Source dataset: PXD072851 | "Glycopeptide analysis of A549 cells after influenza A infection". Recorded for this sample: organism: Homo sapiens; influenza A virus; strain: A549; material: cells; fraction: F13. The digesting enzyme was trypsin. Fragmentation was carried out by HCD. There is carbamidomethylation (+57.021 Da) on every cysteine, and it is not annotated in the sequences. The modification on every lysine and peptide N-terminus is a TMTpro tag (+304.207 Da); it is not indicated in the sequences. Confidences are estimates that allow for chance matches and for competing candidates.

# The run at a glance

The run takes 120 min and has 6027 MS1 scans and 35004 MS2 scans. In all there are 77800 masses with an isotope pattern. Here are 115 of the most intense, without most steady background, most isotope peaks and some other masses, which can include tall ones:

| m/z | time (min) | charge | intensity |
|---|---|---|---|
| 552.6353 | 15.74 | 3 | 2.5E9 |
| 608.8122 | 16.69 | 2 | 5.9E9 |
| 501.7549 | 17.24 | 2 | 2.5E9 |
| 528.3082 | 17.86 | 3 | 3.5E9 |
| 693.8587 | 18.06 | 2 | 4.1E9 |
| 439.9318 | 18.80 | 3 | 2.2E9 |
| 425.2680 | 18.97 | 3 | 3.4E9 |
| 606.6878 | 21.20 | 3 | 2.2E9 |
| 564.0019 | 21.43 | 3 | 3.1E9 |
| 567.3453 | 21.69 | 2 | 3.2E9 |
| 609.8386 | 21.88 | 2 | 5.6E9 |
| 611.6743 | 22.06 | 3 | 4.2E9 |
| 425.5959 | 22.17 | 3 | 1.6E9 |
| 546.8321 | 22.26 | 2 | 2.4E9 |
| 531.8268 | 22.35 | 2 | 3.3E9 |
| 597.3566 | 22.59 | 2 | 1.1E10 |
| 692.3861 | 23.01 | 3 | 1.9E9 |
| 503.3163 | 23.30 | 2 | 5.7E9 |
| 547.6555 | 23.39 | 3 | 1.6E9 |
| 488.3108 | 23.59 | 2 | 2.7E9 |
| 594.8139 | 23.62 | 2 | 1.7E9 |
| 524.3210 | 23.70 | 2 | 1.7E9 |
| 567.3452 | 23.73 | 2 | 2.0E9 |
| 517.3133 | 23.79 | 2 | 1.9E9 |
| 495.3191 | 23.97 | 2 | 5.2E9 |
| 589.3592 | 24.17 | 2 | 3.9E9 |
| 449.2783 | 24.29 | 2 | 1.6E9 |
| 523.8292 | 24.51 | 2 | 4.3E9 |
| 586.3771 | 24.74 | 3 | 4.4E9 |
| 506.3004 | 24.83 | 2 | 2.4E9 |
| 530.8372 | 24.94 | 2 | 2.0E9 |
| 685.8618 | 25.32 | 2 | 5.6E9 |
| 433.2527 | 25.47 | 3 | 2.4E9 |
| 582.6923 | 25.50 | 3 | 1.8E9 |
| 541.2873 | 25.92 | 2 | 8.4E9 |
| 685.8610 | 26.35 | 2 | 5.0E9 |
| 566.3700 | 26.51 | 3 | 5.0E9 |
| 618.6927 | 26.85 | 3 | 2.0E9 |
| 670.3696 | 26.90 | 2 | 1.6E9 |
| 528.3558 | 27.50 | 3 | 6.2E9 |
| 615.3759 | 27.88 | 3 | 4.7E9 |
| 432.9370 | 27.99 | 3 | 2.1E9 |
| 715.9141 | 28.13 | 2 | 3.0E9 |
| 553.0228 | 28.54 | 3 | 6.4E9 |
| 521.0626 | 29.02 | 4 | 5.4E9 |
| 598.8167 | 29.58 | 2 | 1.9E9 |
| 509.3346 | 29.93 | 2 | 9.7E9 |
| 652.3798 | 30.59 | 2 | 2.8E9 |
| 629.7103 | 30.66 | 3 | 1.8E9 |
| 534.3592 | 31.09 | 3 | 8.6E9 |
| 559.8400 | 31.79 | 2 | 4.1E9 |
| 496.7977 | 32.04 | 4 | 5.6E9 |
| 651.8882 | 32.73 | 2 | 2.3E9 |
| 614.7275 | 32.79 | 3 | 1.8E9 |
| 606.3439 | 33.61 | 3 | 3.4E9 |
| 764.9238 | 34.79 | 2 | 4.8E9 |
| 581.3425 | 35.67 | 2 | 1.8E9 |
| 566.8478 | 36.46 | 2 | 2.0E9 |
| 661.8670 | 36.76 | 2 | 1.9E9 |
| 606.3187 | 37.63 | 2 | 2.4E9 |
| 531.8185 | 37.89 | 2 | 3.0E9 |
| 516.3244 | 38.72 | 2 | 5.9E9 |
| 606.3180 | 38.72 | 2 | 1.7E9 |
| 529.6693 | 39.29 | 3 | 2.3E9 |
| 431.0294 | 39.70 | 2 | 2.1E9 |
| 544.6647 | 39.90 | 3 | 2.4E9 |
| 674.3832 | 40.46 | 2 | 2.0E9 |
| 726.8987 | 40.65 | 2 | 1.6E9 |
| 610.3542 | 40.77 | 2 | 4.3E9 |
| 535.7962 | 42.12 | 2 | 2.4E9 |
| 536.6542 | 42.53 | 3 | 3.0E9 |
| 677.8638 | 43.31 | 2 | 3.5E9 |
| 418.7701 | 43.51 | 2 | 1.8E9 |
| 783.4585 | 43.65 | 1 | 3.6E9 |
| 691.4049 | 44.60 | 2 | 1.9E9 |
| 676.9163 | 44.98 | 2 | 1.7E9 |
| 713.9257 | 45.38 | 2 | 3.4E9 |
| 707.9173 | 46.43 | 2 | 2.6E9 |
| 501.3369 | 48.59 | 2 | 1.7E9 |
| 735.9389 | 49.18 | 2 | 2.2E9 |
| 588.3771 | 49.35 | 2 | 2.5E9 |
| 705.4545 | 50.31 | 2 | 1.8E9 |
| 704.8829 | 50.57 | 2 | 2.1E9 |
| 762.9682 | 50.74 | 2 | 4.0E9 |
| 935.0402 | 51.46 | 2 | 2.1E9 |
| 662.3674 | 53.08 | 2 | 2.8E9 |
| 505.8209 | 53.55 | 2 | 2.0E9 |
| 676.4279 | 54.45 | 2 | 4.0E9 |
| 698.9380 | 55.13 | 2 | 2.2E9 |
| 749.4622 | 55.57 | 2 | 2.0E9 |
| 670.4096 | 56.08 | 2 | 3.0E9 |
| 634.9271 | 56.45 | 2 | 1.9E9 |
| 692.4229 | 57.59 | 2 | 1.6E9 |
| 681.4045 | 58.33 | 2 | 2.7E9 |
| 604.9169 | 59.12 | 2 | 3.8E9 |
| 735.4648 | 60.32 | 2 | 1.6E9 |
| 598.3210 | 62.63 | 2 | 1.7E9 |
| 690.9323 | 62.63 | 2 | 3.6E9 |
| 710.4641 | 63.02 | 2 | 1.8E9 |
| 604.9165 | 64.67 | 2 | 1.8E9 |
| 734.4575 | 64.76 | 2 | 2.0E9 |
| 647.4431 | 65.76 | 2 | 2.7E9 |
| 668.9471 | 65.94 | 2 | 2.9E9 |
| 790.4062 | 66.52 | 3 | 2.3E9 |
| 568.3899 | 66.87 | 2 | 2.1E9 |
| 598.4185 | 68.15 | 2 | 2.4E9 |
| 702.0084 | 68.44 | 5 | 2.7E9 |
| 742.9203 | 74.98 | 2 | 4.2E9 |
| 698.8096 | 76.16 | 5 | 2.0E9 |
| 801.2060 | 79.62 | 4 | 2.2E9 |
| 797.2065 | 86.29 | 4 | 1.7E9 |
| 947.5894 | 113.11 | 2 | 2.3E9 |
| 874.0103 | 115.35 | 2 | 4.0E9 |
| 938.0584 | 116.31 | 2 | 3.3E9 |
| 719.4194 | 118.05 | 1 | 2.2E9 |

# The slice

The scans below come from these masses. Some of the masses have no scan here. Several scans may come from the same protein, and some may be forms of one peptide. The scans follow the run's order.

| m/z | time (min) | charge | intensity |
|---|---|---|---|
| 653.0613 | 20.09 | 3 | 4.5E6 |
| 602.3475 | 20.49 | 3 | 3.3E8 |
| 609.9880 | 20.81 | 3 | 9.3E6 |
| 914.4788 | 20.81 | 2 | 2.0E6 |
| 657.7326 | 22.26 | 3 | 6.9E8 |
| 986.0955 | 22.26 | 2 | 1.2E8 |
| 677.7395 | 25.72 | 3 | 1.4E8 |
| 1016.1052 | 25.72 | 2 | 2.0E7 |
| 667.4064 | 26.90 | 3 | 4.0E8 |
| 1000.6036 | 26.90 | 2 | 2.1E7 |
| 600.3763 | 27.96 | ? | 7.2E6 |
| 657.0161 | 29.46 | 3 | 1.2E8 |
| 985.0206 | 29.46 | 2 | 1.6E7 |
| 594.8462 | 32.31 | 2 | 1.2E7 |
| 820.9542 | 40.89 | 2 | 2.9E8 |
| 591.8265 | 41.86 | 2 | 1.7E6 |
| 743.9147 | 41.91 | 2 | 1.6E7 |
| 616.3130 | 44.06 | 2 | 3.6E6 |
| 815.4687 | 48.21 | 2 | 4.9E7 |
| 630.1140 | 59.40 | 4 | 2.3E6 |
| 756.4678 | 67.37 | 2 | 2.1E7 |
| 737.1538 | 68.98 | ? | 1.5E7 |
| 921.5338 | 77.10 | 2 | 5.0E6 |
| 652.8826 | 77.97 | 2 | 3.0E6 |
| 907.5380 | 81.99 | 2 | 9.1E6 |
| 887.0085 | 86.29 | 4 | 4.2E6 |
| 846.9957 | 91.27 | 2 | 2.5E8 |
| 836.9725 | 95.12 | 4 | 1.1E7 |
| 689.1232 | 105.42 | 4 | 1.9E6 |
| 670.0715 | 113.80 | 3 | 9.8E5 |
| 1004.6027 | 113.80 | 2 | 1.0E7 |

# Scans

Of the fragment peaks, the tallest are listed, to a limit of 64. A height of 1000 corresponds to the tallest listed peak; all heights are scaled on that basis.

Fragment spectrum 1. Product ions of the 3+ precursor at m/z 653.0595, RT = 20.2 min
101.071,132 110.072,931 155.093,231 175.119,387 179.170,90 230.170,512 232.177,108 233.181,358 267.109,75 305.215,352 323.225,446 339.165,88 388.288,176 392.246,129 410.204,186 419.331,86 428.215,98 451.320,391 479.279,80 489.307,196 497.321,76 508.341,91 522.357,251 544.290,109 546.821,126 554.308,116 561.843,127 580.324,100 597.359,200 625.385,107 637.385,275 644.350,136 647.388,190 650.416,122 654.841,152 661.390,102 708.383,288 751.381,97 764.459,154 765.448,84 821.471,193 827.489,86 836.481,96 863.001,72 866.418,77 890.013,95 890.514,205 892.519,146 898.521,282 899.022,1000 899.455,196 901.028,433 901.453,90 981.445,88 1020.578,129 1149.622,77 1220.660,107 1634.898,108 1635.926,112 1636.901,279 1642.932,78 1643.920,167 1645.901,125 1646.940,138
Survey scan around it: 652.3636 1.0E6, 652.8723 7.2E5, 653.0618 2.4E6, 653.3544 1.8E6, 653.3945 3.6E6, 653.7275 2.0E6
Interpretation: KAEGAQNQAK
P(correct): 99%
Peaks accounted for: 451.320: y1 | 522.357: y2 | 650.416: y3 | 764.459: y4 | 892.519: y5 | 1020.578: y7 | 1149.622: y8 | 1220.660: y9 | 597.359: b6^2 | 647.388: prec-NH3^3 | 101.071: immonium Q | 305.215: intact tag

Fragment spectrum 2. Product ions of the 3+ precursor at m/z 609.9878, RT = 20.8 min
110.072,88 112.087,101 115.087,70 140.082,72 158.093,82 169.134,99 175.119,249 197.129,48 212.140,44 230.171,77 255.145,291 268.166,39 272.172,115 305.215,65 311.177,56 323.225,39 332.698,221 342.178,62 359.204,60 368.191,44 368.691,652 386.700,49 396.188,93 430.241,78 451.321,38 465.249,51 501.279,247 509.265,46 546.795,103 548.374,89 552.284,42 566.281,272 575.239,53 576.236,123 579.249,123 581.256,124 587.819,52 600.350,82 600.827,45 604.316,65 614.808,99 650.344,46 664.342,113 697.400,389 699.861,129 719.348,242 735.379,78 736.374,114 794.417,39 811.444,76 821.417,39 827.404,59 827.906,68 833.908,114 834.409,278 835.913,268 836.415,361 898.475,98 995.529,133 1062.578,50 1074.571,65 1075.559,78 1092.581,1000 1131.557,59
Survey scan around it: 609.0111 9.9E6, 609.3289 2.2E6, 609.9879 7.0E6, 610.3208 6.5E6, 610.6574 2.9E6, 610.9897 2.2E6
Interpretation: CRDPPSNPVAASPR
P(correct): 99%
Peaks accounted for: 175.119: y1 | 272.172: y2 | 359.204: y3 | 430.241: y4 | 501.279: y5 | 600.350: y6 | 697.400: y7 | 811.444: y8 | 898.475: y9 | 995.529: y10 | 1092.581: y11 | 546.795: y11^2 | 465.249: b1 | 311.177: b2^2 | 736.374: b3 | 368.691: b3^2 | 509.265: b6^2 | 1131.557: b7 | 566.281: b7^2 | 614.808: b8^2 | 664.342: b9^2 | 699.861: b10^2 | 735.379: b11^2 | 158.093: y1-NH3 | 255.145: y2-NH3 | 342.178: y3-NH3 | 794.417: y8-NH3 | 1074.571: y11-H2O | 1075.559: y11-NH3 | 719.348: b3-NH3 | 169.134: int(PV-CO) | 197.129: int(PV) | 268.166: int(PVA) | 396.188: int(PPSN) | 112.087: immonium R-NH3 | 305.215: intact tag

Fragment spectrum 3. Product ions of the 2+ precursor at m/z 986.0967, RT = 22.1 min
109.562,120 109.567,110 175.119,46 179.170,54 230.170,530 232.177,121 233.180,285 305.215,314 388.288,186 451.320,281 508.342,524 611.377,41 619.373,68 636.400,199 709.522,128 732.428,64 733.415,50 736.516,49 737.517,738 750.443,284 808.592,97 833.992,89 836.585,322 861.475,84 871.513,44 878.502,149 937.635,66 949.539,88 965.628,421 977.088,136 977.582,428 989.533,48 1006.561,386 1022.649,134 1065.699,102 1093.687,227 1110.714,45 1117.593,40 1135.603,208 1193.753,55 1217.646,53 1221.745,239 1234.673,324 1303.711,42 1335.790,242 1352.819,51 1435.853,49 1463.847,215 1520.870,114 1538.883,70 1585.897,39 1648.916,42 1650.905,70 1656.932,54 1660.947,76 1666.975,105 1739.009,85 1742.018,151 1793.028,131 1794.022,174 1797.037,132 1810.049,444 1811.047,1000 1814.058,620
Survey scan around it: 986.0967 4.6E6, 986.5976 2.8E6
Interpretation: KVEGAQNQGK
P(correct): 99%
Peaks accounted for: 451.320: y1 | 508.342: y2 | 636.400: y3 | 750.443: y4 | 878.502: y5 | 949.539: y6 | 1006.561: y7 | 1135.603: y8 | 1234.673: y9 | 737.517: b1 | 836.585: b2 | 965.628: b3 | 1022.649: b4 | 1093.687: b5 | 1221.745: b6 | 611.377: b6^2 | 1335.790: b7 | 1463.847: b8 | 732.428: b8^2 | 1520.870: b9 | 619.373: y3-NH3 | 733.415: y4-NH3 | 861.475: y5-NH3 | 989.533: y7-NH3 | 1117.593: y8-H2O | 1217.646: y9-NH3 | 709.522: a1 | 808.592: a2 | 937.635: a3 | 1065.699: a5 | 1193.753: a6 | 1435.853: a8 | 977.088: prec-H2O^2 | 977.582: prec-NH3^2 | 305.215: intact tag

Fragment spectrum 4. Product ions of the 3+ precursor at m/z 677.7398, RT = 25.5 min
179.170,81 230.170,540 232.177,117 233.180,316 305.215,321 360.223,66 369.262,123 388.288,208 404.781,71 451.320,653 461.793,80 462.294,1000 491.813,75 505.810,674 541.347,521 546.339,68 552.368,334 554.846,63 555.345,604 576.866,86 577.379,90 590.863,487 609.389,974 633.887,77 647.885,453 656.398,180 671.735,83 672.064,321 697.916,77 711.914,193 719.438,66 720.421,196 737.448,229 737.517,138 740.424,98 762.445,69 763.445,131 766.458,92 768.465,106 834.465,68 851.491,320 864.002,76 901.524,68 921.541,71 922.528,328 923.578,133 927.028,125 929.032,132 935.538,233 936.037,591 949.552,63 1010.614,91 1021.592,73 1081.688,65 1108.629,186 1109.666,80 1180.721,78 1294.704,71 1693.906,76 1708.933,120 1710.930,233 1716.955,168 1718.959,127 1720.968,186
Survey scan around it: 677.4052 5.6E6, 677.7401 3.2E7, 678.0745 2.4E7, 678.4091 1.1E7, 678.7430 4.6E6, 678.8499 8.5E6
Interpretation: KADSVANQGTK
P(correct): 99%
Peaks accounted for: 451.320: y1 | 552.368: y2 | 609.389: y3 | 737.448: y4 | 851.491: y5 | 922.528: y6 | 1021.592: y7 | 1108.629: y8 | 1294.704: y10 | 737.517: b1 | 369.262: b1^2 | 404.781: b2^2 | 923.578: b3 | 462.294: b3^2 | 1010.614: b4 | 505.810: b4^2 | 555.345: b5^2 | 1180.721: b6 | 590.863: b6^2 | 647.885: b7^2 | 711.914: b8^2 | 740.424: b9^2 | 719.438: y4-H2O | 720.421: y4-NH3 | 360.223: y4-H2O^2 | 834.465: y5-NH3 | 546.339: b5-H2O^2 | 671.735: prec-H2O^3 | 672.064: prec-NH3^3 | 305.215: intact tag

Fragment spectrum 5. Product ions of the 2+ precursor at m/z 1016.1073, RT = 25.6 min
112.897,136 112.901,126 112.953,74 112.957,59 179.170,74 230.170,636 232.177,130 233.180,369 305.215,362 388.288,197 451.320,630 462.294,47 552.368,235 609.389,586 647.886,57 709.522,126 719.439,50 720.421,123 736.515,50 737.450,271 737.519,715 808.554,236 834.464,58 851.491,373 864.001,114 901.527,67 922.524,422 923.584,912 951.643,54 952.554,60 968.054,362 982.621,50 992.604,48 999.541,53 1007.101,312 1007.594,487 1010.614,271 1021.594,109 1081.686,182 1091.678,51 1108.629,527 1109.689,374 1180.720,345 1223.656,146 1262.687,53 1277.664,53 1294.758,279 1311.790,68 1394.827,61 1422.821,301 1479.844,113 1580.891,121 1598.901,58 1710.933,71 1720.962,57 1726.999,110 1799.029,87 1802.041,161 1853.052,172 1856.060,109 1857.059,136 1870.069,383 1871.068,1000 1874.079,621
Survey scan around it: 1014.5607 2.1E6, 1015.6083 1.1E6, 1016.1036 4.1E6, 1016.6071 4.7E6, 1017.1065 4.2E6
Same neutral mass as scan 4, at another charge and at about the same time. The peaks in common include scan 4's y1, y2, y3, y4, y5, y6, y7 and y8.
Interpretation: KADSVANQGTK
P(correct): 99%
Peaks accounted for: 451.320: y1 | 552.368: y2 | 609.389: y3 | 737.450: y4 | 851.491: y5 | 922.524: y6 | 1021.594: y7 | 1108.629: y8 | 1223.656: y9 | 737.519: b1 | 808.554: b2 | 923.584: b3 | 1010.614: b4 | 1109.689: b5 | 1180.720: b6 | 1294.758: b7 | 647.886: b7^2 | 1422.821: b8 | 1479.844: b9 | 1580.891: b10 | 719.439: y4-H2O | 720.421: y4-NH3 | 834.464: y5-NH3 | 1277.664: y10-NH3 | 992.604: b4-H2O | 1091.678: b5-H2O | 709.522: a1 | 982.621: a4 | 1081.686: a5 | 1394.827: a8 | 1007.101: prec-H2O^2 | 1007.594: prec-NH3^2 | 305.215: intact tag

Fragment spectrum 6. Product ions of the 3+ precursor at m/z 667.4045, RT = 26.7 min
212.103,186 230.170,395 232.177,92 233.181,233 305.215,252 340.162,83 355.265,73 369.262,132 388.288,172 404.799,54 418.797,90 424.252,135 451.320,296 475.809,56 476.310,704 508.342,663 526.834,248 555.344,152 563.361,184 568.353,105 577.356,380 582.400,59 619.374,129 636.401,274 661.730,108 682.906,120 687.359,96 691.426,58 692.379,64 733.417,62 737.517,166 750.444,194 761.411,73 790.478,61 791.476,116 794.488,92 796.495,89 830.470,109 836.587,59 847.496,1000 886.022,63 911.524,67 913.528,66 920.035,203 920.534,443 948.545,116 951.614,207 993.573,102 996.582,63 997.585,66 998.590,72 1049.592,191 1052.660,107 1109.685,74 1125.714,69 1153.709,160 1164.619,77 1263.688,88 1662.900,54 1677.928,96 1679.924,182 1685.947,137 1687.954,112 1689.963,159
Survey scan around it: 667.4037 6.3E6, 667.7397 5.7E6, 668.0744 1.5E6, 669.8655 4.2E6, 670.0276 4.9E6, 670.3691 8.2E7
Interpretation: KVDTTPNQGK
P(correct): 99%
Peaks accounted for: 451.320: y1 | 508.342: y2 | 636.401: y3 | 750.444: y4 | 847.496: y5 | 424.252: y5^2 | 948.545: y6 | 1049.592: y7 | 1164.619: y8 | 1263.688: y9 | 737.517: b1 | 369.262: b1^2 | 836.587: b2 | 418.797: b2^2 | 951.614: b3 | 476.310: b3^2 | 1052.660: b4 | 526.834: b4^2 | 1153.709: b5 | 577.356: b5^2 | 682.906: b7^2 | 619.374: y3-NH3 | 733.417: y4-NH3 | 830.470: y5-NH3 | 568.353: b5-H2O^2 | 1125.714: a5 | 661.730: prec-NH3^3 | 212.103: int(PN) | 340.162: int(PNQ) | 305.215: intact tag

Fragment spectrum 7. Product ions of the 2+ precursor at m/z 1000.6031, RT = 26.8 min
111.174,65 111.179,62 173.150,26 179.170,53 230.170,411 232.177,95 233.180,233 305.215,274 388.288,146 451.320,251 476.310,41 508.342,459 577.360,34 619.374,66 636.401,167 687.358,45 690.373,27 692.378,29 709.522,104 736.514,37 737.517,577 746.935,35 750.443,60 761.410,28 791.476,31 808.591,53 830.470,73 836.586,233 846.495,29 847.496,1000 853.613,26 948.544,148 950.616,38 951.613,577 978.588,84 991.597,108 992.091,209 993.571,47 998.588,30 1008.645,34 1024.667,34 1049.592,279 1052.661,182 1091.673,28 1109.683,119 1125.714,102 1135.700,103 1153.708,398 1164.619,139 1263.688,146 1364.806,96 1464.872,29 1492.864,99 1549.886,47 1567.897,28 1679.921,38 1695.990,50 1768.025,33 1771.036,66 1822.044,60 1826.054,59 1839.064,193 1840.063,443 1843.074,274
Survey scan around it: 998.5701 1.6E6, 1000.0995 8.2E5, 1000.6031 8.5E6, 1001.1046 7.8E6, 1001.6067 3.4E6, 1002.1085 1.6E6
Same neutral mass as scan 6, in a different charge state and at about the same time. Shared peaks include scan 6's y2, y3, y4, y5, y6, y7, y8 and y9.
Interpretation: KVDTTPNQGK
P(correct): 99%
Peaks accounted for: 451.320: y1 | 508.342: y2 | 636.401: y3 | 750.443: y4 | 847.496: y5 | 948.544: y6 | 1049.592: y7 | 1164.619: y8 | 1263.688: y9 | 737.517: b1 | 836.586: b2 | 951.613: b3 | 1052.661: b4 | 1153.708: b5 | 577.360: b5^2 | 1364.806: b7 | 1492.864: b8 | 746.935: b8^2 | 1549.886: b9 | 619.374: y3-NH3 | 830.470: y5-NH3 | 1135.700: b5-H2O | 709.522: a1 | 808.591: a2 | 1024.667: a4 | 1125.714: a5 | 1464.872: a8 | 991.597: prec-H2O^2 | 992.091: prec-NH3^2 | 305.215: intact tag

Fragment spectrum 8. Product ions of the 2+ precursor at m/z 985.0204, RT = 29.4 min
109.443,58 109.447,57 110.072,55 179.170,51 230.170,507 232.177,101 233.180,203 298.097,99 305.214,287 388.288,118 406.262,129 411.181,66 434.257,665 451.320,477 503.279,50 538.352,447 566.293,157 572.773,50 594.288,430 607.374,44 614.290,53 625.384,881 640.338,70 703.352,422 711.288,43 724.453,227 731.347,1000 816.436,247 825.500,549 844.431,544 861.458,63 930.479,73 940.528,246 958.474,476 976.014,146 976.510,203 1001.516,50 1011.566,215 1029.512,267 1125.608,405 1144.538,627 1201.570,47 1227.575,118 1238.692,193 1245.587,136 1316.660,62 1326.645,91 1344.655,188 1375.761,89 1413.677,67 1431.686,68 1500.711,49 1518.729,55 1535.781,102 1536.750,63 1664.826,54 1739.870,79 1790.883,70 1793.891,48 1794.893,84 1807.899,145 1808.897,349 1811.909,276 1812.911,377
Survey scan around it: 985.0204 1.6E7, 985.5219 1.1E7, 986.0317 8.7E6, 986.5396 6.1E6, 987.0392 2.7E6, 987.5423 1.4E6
Interpretation: ECHLNADTVSSK
P(correct): 99%
Peaks accounted for: 451.320: y1 | 538.352: y2 | 625.384: y3 | 724.453: y4 | 825.500: y5 | 940.528: y6 | 1011.566: y7 | 1125.608: y8 | 1238.692: y9 | 1375.761: y10 | 1535.781: y11 | 434.257: b1 | 594.288: b2 | 731.347: b3 | 844.431: b4 | 958.474: b5 | 1029.512: b6 | 1144.538: b7 | 572.773: b7^2 | 1245.587: b8 | 1344.655: b9 | 1431.686: b10 | 1518.729: b11 | 607.374: y3-H2O | 1227.575: b8-H2O | 614.290: b8-H2O^2 | 1326.645: b9-H2O | 1413.677: b10-H2O | 1500.711: b11-H2O | 406.262: a1 | 566.293: a2 | 703.352: a3 | 816.436: a4 | 930.479: a5 | 1001.516: a6 | 1316.660: a9 | 976.014: prec-H2O^2 | 976.510: prec-NH3^2 | 298.097: int(CH) | 411.181: int(CHL) | 110.072: immonium H | 305.214: intact tag

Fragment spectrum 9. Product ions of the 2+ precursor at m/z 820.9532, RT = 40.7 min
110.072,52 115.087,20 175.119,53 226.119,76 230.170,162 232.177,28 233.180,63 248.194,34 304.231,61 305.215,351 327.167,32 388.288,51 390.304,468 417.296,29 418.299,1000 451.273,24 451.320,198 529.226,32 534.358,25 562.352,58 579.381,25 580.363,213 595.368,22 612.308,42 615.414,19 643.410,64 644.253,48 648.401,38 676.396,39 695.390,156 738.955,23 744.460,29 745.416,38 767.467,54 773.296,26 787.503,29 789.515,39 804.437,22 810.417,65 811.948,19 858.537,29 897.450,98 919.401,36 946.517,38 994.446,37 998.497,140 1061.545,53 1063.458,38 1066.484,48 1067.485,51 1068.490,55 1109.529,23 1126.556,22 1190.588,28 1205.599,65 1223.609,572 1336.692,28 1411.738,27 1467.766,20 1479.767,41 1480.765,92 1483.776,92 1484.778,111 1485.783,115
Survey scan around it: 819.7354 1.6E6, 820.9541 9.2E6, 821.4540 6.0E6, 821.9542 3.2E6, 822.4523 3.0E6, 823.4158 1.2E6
Interpretation: LPQTSDDEK
P(correct): 99%
Peaks accounted for: 451.320: y1 | 580.363: y2 | 695.390: y3 | 810.417: y4 | 897.450: y5 | 998.497: y6 | 1126.556: y7 | 1223.609: y8 | 612.308: y8^2 | 418.299: b1 | 643.410: b3 | 744.460: b4 | 946.517: b6 | 1061.545: b7 | 1190.588: b8 | 562.352: y2-H2O | 1109.529: y7-NH3 | 1205.599: y8-H2O | 390.304: a1 | 615.414: a3 | 811.948: prec-H2O^2 | 226.119: int(PQ) | 327.167: int(PQT) | 529.226: int(PQTSD) | 644.253: int(PQTSDD) | 305.215: intact tag

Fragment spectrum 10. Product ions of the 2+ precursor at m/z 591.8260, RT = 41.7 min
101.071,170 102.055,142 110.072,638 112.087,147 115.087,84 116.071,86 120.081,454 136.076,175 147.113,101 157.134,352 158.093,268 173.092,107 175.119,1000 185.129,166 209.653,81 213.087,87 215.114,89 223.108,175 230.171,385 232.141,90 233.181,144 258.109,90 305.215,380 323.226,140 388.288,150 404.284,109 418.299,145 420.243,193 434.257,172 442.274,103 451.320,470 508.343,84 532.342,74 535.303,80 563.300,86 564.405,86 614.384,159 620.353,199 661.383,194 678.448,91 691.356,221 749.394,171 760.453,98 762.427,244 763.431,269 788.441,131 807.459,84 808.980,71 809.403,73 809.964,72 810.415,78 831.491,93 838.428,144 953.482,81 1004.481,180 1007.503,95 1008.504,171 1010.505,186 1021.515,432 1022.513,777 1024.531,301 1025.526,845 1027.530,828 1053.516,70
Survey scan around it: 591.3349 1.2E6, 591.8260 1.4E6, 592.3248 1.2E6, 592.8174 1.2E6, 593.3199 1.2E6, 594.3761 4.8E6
Interpretation: EEQFLGR
P(correct): 98%
Peaks accounted for: 175.119: y1 | 232.141: y2 | 620.353: y5 | 749.394: y6 | 434.257: b1 | 563.300: b2 | 691.356: b3 | 838.428: b4 | 158.093: y1-NH3 | 215.114: y2-NH3 | 535.303: a2 | 101.071: immonium Q | 102.055: immonium E | 112.087: immonium R-NH3 | 120.081: immonium F | 305.215: intact tag

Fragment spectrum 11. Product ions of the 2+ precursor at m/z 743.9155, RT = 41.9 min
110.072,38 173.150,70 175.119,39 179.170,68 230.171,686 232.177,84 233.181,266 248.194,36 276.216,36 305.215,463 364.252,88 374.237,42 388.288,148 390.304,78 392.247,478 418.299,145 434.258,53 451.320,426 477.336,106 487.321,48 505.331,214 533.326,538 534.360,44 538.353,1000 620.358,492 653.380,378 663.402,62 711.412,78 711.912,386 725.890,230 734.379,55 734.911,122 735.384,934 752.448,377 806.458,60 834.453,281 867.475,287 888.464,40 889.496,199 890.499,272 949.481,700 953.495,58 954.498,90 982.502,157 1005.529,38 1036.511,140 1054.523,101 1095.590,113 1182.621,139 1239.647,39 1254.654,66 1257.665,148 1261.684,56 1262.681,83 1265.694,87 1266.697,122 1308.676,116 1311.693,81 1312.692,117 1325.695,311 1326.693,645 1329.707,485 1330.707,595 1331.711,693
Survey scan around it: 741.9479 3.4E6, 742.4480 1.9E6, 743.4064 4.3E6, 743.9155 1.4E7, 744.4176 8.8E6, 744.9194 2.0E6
Interpretation: SIDDVDSK
P(correct): 99%
Peaks accounted for: 451.320: y1 | 538.353: y2 | 653.380: y3 | 752.448: y4 | 867.475: y5 | 982.502: y6 | 1095.590: y7 | 392.247: b1 | 505.331: b2 | 620.358: b3 | 735.384: b4 | 834.453: b5 | 949.481: b6 | 1036.511: b7 | 487.321: b2-H2O | 364.252: a1 | 477.336: a2 | 806.458: a5 | 734.911: prec-H2O^2 | 305.215: intact tag

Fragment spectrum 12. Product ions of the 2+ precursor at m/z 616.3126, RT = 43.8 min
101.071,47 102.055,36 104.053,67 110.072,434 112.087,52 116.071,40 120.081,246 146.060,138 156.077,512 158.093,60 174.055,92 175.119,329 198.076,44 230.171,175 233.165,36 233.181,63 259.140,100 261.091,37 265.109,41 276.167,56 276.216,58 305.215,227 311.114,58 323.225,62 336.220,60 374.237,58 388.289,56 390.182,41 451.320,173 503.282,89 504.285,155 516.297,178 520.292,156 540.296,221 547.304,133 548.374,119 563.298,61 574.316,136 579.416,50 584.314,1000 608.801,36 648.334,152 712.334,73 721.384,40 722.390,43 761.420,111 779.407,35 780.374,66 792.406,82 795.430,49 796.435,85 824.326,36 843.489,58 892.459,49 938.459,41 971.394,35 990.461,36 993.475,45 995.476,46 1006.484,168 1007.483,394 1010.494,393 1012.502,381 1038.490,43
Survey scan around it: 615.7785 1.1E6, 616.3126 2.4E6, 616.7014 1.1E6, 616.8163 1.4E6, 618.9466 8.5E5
Interpretation: M[Oxidation]MEIMTR
P(correct): 85%
Peaks accounted for: 175.119: y1 | 276.167: y2 | 520.292: y4 | 780.374: y6 | 712.334: b3 | 158.093: y1-NH3 | 259.140: y2-NH3 | 390.182: y3-NH3 | 648.334: b3-CH4SO | 761.420: b4-CH4SO | 892.459: b5-CH4SO | 584.314: prec-CH4SO^2 | 102.055: immonium E | 104.053: immonium M | 112.087: immonium R-NH3 | 305.215: intact tag

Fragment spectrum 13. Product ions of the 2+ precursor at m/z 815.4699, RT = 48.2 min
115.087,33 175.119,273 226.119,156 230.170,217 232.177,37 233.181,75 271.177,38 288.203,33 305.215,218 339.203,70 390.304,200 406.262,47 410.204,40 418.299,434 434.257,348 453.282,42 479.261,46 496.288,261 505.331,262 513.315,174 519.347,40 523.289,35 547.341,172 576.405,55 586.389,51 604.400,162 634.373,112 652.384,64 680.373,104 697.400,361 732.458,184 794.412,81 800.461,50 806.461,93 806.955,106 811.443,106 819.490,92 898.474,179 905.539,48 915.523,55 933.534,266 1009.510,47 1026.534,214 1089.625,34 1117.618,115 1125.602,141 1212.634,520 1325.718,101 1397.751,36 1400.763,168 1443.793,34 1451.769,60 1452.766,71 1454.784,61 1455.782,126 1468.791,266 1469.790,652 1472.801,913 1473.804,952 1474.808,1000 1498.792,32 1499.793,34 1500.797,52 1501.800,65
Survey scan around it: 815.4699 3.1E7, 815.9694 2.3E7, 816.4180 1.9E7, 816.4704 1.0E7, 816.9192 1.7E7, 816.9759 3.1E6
Interpretation: LSVQSNPSPQLR
P(correct): 99%
Peaks accounted for: 175.119: y1 | 288.203: y2 | 513.315: y4 | 697.400: y6 | 811.443: y7 | 898.474: y8 | 1026.534: y9 | 1125.602: y10 | 1212.634: y11 | 418.299: b1 | 505.331: b2 | 604.400: b3 | 732.458: b4 | 819.490: b5 | 933.534: b6 | 1117.618: b8 | 271.177: y2-NH3 | 496.288: y4-NH3 | 680.373: y6-NH3 | 794.412: y7-NH3 | 1009.510: y9-NH3 | 586.389: b3-H2O | 915.523: b6-H2O | 390.304: a1 | 576.405: a3 | 905.539: a6 | 1089.625: a8 | 806.461: prec-H2O^2 | 806.955: prec-NH3^2 | 226.119: int(PQ) | 339.203: int(PQL) | 410.204: int(PSPQ) | 523.289: int(PSPQL) | 305.215: intact tag

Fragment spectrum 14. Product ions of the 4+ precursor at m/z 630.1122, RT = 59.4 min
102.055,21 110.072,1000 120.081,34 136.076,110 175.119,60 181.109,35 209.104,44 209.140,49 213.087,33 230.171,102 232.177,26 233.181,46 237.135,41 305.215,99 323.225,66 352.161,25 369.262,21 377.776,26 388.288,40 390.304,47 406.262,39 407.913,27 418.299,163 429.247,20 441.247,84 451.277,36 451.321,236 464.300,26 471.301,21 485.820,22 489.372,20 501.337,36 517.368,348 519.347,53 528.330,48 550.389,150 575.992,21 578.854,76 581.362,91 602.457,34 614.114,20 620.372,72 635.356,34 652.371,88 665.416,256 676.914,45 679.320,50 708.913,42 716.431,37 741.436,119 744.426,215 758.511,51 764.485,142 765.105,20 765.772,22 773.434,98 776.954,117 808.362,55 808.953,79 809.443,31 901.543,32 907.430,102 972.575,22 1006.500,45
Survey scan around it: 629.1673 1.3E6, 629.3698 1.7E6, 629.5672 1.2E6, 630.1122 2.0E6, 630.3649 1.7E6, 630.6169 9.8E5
Interpretation: KW[Trp->Kynurenin]QTM[Oxidation]IEAHVDVK
P(correct): 90%
Peaks accounted for: 451.321: y1 | 550.389: y2 | 665.416: y3 | 764.485: y4 | 901.543: y5 | 451.277: y5^2 | 972.575: y6 | 369.262: b1^2 | 464.300: b2^2 | 528.330: b3^2 | 578.854: b4^2 | 652.371: b5^2 | 708.913: b6^2 | 773.434: b7^2 | 808.953: b8^2 | 614.114: prec-CH4SO^4 | 181.109: int(AH-CO) | 209.104: int(AH) | 209.140: int(HV-CO) | 237.135: int(HV) | 352.161: int(HVD) | 102.055: immonium E | 110.072: immonium H | 305.215: intact tag

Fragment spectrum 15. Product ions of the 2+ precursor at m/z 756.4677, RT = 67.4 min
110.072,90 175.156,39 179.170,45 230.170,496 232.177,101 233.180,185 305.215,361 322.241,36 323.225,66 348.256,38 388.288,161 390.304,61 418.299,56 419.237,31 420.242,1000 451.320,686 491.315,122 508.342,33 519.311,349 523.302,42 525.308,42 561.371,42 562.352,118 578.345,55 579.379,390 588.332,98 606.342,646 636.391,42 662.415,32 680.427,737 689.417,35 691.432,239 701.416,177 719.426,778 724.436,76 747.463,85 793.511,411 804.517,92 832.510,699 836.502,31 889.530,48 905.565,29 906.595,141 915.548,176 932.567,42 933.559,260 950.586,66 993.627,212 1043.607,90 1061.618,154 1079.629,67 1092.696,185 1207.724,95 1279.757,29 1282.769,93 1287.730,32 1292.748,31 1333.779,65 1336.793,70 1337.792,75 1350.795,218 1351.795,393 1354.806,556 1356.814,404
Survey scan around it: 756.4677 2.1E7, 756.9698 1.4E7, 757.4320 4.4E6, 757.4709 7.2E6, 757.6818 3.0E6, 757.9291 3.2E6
Interpretation: DVSLLTQK
P(correct): 99%
Peaks accounted for: 451.320: y1 | 579.379: y2 | 680.427: y3 | 793.511: y4 | 906.595: y5 | 993.627: y6 | 1092.696: y7 | 420.242: b1 | 519.311: b2 | 606.342: b3 | 719.426: b4 | 832.510: b5 | 933.559: b6 | 1061.618: b7 | 561.371: y2-H2O | 562.352: y2-NH3 | 662.415: y3-H2O | 588.332: b3-H2O | 701.416: b4-H2O | 915.548: b6-H2O | 1043.607: b7-H2O | 491.315: a2 | 578.345: a3 | 691.432: a4 | 804.517: a5 | 905.565: a6 | 747.463: prec-H2O^2 | 305.215: intact tag

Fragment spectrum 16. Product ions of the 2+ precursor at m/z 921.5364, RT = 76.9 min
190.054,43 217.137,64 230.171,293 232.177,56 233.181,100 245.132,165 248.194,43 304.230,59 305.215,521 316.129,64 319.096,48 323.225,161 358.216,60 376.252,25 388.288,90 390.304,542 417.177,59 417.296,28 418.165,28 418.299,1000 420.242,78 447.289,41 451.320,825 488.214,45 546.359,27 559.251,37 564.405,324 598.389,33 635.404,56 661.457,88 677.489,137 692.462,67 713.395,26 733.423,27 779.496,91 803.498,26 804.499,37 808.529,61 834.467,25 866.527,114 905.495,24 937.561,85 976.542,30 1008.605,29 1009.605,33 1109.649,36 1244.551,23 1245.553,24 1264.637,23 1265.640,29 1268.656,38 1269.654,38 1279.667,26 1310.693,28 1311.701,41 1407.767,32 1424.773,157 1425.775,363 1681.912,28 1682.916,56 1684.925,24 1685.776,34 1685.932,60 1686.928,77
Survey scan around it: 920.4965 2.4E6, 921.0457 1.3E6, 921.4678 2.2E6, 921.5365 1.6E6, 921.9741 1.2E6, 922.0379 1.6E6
Interpretation: IPW[Dioxidation]TAASSQLK
P(correct): 90%
Peaks accounted for: 451.320: y1 | 564.405: y2 | 692.462: y3 | 779.496: y4 | 866.527: y5 | 937.561: y6 | 1008.605: y7 | 1109.649: y8 | 1424.773: y10 | 418.299: b1 | 733.423: b3 | 834.467: b4 | 976.542: b6 | 1310.693: y9-NH3 | 390.304: a1 | 316.129: int(PW[Dioxidation]) | 417.177: int(PW[Dioxidation]T) | 488.214: int(PW[Dioxidation]TA) | 559.251: int(PW[Dioxidation]TAA) | 305.215: intact tag | 1009.605: y7+i | 1311.701: y9-NH3+i

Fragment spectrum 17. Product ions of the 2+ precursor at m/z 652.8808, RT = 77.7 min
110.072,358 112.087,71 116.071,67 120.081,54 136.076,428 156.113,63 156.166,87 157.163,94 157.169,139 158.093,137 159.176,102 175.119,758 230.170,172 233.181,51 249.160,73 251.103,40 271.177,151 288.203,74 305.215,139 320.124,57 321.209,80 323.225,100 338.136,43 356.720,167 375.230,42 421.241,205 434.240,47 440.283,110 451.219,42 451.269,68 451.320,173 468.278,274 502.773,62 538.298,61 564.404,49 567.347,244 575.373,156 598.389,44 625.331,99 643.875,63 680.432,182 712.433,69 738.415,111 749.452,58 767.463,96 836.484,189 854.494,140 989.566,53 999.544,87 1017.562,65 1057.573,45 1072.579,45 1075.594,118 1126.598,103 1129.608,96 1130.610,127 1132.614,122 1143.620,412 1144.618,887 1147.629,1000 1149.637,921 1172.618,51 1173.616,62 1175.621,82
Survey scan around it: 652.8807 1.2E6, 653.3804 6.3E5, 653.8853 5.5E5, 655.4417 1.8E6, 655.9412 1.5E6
Interpretation: YVLSSYLR
P(correct): 99%
Peaks accounted for: 175.119: y1 | 288.203: y2 | 451.269: y3 | 538.298: y4 | 625.331: y5 | 738.415: y6 | 468.278: b1 | 567.347: b2 | 680.432: b3 | 767.463: b4 | 854.494: b5 | 1017.562: b6 | 158.093: y1-NH3 | 271.177: y2-NH3 | 434.240: y3-NH3 | 749.452: b4-H2O | 836.484: b5-H2O | 999.544: b6-H2O | 440.283: a1 | 989.566: a6 | 643.875: prec-H2O^2 | 320.124: int(SSY-H2O) | 338.136: int(SSY) | 451.219: int(LSSY) | 112.087: immonium R-NH3 | 136.076: immonium Y | 305.215: intact tag

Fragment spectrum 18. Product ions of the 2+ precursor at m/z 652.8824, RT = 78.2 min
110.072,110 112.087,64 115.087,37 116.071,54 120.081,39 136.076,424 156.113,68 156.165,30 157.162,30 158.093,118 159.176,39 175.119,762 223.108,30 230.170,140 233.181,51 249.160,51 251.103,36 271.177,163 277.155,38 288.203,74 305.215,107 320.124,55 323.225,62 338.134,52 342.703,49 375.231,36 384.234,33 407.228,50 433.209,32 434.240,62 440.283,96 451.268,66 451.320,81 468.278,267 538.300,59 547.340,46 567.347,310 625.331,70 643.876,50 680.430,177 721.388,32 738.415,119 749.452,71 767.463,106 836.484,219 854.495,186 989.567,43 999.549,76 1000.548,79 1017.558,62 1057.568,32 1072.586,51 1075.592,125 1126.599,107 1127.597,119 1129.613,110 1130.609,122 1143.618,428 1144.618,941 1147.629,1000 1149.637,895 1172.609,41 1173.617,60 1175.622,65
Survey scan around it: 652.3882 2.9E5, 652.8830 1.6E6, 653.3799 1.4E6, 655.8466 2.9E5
Same precursor as scan 17. The peaks in common include scan 17's b5, b6, y1, y2, y3, y4, y5 and y6.
Interpretation: YVLSSYLR
P(correct): 99%
Peaks accounted for: 175.119: y1 | 288.203: y2 | 451.268: y3 | 538.300: y4 | 625.331: y5 | 738.415: y6 | 468.278: b1 | 567.347: b2 | 680.430: b3 | 767.463: b4 | 854.495: b5 | 1017.558: b6 | 158.093: y1-NH3 | 271.177: y2-NH3 | 434.240: y3-NH3 | 721.388: y6-NH3 | 749.452: b4-H2O | 836.484: b5-H2O | 999.549: b6-H2O | 440.283: a1 | 989.567: a6 | 643.876: prec-H2O^2 | 320.124: int(SSY-H2O) | 338.134: int(SSY) | 112.087: immonium R-NH3 | 136.076: immonium Y | 305.215: intact tag | 1000.548: b6-H2O+i

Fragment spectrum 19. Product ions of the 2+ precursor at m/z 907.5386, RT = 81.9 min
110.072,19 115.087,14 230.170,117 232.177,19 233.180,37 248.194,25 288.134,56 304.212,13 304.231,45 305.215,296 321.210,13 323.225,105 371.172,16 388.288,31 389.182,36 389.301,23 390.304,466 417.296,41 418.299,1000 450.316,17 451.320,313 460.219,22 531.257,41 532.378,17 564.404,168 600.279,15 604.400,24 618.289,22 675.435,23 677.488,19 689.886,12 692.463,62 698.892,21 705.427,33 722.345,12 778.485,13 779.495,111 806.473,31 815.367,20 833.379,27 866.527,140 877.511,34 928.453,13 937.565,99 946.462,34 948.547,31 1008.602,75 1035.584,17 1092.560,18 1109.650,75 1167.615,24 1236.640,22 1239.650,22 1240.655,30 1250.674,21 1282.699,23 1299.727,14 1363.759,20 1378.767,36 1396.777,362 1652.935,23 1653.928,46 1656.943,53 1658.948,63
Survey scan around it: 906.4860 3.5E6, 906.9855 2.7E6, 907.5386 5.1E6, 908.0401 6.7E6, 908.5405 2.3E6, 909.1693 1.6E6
Against scan 16, this peptide measures about 28.00 Da lighter. The peaks in common include scan 16's y1, y2, y3, y4, y5, y6, y7 and y8. Moved by the same mass: that scan's b3 to 705.427, b4 to 806.473, b6 to 948.547, y10 to 1396.777.
Interpretation: IPW[Trp->Kynurenin]TAASSQLK
P(correct): 90%
Peaks accounted for: 451.320: y1 | 564.404: y2 | 692.463: y3 | 779.495: y4 | 866.527: y5 | 937.565: y6 | 1008.602: y7 | 1109.650: y8 | 1299.727: y9 | 1396.777: y10 | 698.892: y10^2 | 418.299: b1 | 705.427: b3 | 806.473: b4 | 877.511: b5 | 948.547: b6 | 1035.584: b7 | 1250.674: b9 | 1363.759: b10 | 675.435: y3-NH3 | 1282.699: y9-NH3 | 1378.767: y10-H2O | 689.886: y10-H2O^2 | 390.304: a1 | 288.134: int(PW[Trp->Kynurenin]) | 371.172: int(PW[Trp->Kynurenin]T-H2O) | 389.182: int(PW[Trp->Kynurenin]T) | 460.219: int(PW[Trp->Kynurenin]TA) | 531.257: int(PW[Trp->Kynurenin]TAA) | 618.289: int(PW[Trp->Kynurenin]TAAS) | 305.215: intact tag

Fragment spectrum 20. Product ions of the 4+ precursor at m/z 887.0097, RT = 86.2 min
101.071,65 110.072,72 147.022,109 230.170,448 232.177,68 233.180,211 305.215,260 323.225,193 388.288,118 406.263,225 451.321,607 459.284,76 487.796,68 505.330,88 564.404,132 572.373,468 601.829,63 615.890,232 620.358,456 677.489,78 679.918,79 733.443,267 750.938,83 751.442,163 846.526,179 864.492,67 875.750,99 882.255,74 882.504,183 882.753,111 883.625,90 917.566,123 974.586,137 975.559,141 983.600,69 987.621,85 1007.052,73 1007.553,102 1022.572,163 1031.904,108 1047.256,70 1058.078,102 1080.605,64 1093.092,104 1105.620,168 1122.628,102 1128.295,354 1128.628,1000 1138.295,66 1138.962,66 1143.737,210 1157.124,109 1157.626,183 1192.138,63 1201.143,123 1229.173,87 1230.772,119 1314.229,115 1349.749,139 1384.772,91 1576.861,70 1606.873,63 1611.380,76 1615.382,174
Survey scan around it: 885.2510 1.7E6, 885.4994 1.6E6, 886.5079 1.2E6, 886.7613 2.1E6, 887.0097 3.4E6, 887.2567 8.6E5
Interpretation: TVDLLAGLGAERPETANTAQSPYKK isolated at M+2
P(correct): 80%
Could also be: TVDLLAGLGAERPETAN[Deamidated]TAQSPYKK isolated at M+1 [15%]; TVDLLAGLGAERPETANTAQ[Deamidated]SPYKK isolated at M+1 [5%]
The 1 Da shift has two readings: isotope or deamidation.
Peaks accounted for (best match): 451.321: y1 | 883.625: y2 | 1143.737: y4 | 572.373: y4^2 | 1230.772: y5 | 615.890: y5^2 | 679.918: y6^2 | 406.263: b1 | 505.330: b2 | 620.358: b3 | 733.443: b4 | 846.526: b5 | 917.566: b6 | 974.586: b7 | 750.938: b12^2 | 1007.052: b17^2 | 1093.092: b19^2 | 1157.124: b20^2 | 882.255: prec-NH3^4 | 101.071: immonium Q | 305.215: intact tag | 751.442: b12^2+i | 882.504: prec-NH3^4+i | 882.753: prec-NH3^4+2i | 1007.553: b17^2+i | 1157.626: b20^2+i

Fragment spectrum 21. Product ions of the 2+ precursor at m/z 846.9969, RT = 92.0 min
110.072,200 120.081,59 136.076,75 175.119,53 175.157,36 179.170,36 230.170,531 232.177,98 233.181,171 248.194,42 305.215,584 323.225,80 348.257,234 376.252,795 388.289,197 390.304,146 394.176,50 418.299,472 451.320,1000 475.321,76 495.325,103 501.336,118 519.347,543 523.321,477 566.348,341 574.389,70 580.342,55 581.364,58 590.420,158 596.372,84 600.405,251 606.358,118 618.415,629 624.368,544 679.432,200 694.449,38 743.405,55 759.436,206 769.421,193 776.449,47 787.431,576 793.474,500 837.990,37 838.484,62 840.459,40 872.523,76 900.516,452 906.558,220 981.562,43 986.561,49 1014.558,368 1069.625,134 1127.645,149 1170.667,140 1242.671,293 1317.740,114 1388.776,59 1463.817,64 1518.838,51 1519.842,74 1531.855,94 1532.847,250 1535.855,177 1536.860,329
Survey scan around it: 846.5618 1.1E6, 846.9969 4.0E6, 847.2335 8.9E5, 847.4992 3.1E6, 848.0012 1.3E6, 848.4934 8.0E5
Interpretation: AFTYINLDK
P(correct): 99%
Peaks accounted for: 451.320: y1 | 566.348: y2 | 679.432: y3 | 793.474: y4 | 906.558: y5 | 1069.625: y6 | 1170.667: y7 | 1317.740: y8 | 376.252: b1 | 523.321: b2 | 624.368: b3 | 787.431: b4 | 900.516: b5 | 1014.558: b6 | 1127.645: b7 | 1242.671: b8 | 776.449: y4-NH3 | 606.358: b3-H2O | 769.421: b4-H2O | 348.257: a1 | 495.325: a2 | 596.372: a3 | 759.436: a4 | 872.523: a5 | 986.561: a6 | 837.990: prec-H2O^2 | 838.484: prec-NH3^2 | 120.081: immonium F | 136.076: immonium Y | 305.215: intact tag

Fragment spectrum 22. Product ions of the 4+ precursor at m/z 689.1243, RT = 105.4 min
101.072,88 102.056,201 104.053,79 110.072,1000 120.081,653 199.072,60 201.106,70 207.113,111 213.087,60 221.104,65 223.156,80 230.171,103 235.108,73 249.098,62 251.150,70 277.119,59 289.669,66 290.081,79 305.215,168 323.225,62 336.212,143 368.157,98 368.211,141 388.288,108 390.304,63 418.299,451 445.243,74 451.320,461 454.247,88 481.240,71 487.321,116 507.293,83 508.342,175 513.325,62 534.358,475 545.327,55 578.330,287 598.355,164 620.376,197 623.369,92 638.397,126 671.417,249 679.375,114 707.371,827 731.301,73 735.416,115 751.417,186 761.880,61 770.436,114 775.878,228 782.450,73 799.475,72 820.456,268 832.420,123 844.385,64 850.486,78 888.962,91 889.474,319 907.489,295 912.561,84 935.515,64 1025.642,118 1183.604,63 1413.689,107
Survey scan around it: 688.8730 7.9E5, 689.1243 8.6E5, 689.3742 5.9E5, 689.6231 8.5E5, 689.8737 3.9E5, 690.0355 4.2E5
Interpretation: ICELSFETEHILLQHM[Oxidation]K isolated at M+1
P(correct): 99%
Peaks accounted for: 451.320: y1 | 598.355: y2 | 735.416: y3 | 368.211: y3^2 | 545.327: y6^2 | 418.299: b1 | 578.330: b2 | 707.371: b3 | 820.456: b4 | 907.489: b5 | 1183.604: b7 | 1413.689: b9 | 775.878: b10^2 | 832.420: b11^2 | 888.962: b12^2 | 534.358: y2-CH4SO | 671.417: y3-CH4SO | 336.212: y3-CH4SO^2 | 799.475: y4-CH4SO | 912.561: y5-CH4SO | 1025.642: y6-CH4SO | 513.325: y6-CH4SO^2 | 889.474: b5-H2O | 390.304: a1 | 679.375: a3 | 207.113: int(SF-CO) | 223.156: int(HI-CO) | 235.108: int(SF) | 251.150: int(HI) | 277.119: int(FE) | 290.081: int(CE) | 368.157: int(TEH) | 481.240: int(TEHI) | 101.072: immonium Q | 102.056: immonium E | 104.053: immonium M | 110.072: immonium H | 120.081: immonium F | 305.215: intact tag

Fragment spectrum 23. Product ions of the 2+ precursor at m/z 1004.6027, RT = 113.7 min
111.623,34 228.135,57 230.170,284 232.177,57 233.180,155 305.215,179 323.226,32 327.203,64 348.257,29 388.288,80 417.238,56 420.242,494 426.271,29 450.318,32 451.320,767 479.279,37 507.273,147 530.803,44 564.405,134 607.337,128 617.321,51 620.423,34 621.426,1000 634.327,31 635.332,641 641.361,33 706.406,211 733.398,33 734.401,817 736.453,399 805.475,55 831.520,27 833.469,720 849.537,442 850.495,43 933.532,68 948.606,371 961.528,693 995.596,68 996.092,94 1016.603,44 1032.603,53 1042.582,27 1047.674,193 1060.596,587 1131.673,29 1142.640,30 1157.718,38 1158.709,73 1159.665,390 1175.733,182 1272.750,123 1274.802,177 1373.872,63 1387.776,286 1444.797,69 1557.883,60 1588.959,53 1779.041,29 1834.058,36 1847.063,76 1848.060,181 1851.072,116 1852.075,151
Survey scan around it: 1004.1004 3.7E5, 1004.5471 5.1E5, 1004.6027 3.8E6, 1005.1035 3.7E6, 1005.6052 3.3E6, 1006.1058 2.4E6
Interpretation: DSQVVQVVLDGLK
P(correct): 99%
Peaks accounted for: 451.320: y1 | 564.405: y2 | 621.426: y3 | 736.453: y4 | 849.537: y5 | 948.606: y6 | 1047.674: y7 | 1175.733: y8 | 1274.802: y9 | 1373.872: y10 | 1588.959: y12 | 420.242: b1 | 507.273: b2 | 635.332: b3 | 734.401: b4 | 833.469: b5 | 961.528: b6 | 1060.596: b7 | 1159.665: b8 | 1272.750: b9 | 1387.776: b10 | 1444.797: b11 | 1557.883: b12 | 831.520: y5-H2O | 1157.718: y8-H2O | 1158.709: y8-NH3 | 617.321: b3-H2O | 1042.582: b7-H2O | 1142.640: b8-NH3 | 479.279: a2 | 607.337: a3 | 706.406: a4 | 805.475: a5 | 933.532: a6 | 1032.603: a7 | 1131.673: a8 | 995.596: prec-H2O^2 | 996.092: prec-NH3^2 | 228.135: int(QV) | 327.203: int(QVV) | 426.271: int(VVQV) | 305.215: intact tag

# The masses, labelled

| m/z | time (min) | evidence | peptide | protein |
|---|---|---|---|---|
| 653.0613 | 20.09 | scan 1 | KAEGAQNQAK | RRBP1 |
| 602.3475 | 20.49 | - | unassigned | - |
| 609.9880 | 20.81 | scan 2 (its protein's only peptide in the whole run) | CRDPPSNPVAASPR | ZNF280C (rests on one peptide) |
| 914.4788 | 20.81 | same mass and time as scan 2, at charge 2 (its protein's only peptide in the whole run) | CRDPPSNPVAASPR | ZNF280C (rests on one peptide) |
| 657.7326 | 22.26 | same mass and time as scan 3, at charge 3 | KVEGAQNQGK | RRBP1 |
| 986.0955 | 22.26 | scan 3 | KVEGAQNQGK | RRBP1 |
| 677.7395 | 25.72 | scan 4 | KADSVANQGTK | RRBP1 |
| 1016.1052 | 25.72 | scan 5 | KADSVANQGTK | RRBP1 |
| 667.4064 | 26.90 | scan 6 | KVDTTPNQGK | RRBP1 |
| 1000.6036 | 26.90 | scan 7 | KVDTTPNQGK | RRBP1 |
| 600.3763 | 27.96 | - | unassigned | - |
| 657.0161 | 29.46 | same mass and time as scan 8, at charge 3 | ECHLNADTVSSK | AP2B1 |
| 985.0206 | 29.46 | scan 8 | ECHLNADTVSSK | AP2B1 |
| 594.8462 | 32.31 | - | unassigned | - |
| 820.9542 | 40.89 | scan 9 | LPQTSDDEK | SLIRP |
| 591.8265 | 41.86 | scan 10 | EEQFLGR | PLD1 |
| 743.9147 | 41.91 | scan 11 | SIDDVDSK | PLD1 |
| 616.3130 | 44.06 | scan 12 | M[Oxidation]MEIMTR | RPS3A |
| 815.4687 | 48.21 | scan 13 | LSVQSNPSPQLR | ZC3H11A (or a close relative) |
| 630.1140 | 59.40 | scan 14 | KW[Trp->Kynurenin]QTM[Oxidation]IEAHVDVK | RPS3A |
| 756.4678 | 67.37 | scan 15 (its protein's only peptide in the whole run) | DVSLLTQK | CMBL (rests on one peptide) |
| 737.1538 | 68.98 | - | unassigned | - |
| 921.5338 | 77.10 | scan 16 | IPW[Dioxidation]TAASSQLK | SLIRP |
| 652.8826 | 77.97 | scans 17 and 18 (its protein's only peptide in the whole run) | YVLSSYLR | GINS4 (rests on one peptide) |
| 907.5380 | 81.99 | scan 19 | IPW[Trp->Kynurenin]TAASSQLK | SLIRP |
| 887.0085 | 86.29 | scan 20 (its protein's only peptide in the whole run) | TVDLLAGLGAERPETANTAQSPYKK isolated at M+2 (uncertain) | TRAPPC10 (rests on one peptide) |
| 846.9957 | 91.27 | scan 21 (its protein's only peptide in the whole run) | AFTYINLDK | TFRC (rests on one peptide) |
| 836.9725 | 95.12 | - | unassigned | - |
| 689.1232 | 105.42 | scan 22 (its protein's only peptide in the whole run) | ICELSFETEHILLQHM[Oxidation]K isolated at M+1 | ZNF280C (rests on one peptide) |
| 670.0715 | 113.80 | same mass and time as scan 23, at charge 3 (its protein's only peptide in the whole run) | DSQVVQVVLDGLK | KPNA3 (rests on one peptide) |
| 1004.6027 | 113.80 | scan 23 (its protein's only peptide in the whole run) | DSQVVQVVLDGLK | KPNA3 (rests on one peptide) |

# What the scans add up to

- Scans 1, 3, 4, 5, 6 and 7: 4 peptides of Ribosome-binding protein 1 (RRBP1, Q9P2E9). These scans cover residues 271-280, 291-310 and 549-559 of its 1410 residues.
- Scans 2 and 22: 2 peptides of Zinc finger protein 280C (ZNF280C, Q8ND82). These scans cover residues 94-107 and 387-403 of its 737 residues.
- Scans 9, 16 and 19: 2 peptides of SRA stem-loop-interacting RNA-binding protein, mitochondrial (SLIRP, Q9GZT3). These scans cover residues 26-36 and 98-106 of its 109 residues.
- Scans 10 and 11: 2 peptides of Phospholipase D1 (PLD1, Q13393). These scans cover residues 173-179 and 540-547 of its 1074 residues.
- Scans 12 and 14: 2 peptides of Small ribosomal subunit protein eS1 (RPS3A, P61247). These scans cover residues 116-128 and 168-174 of its 264 residues.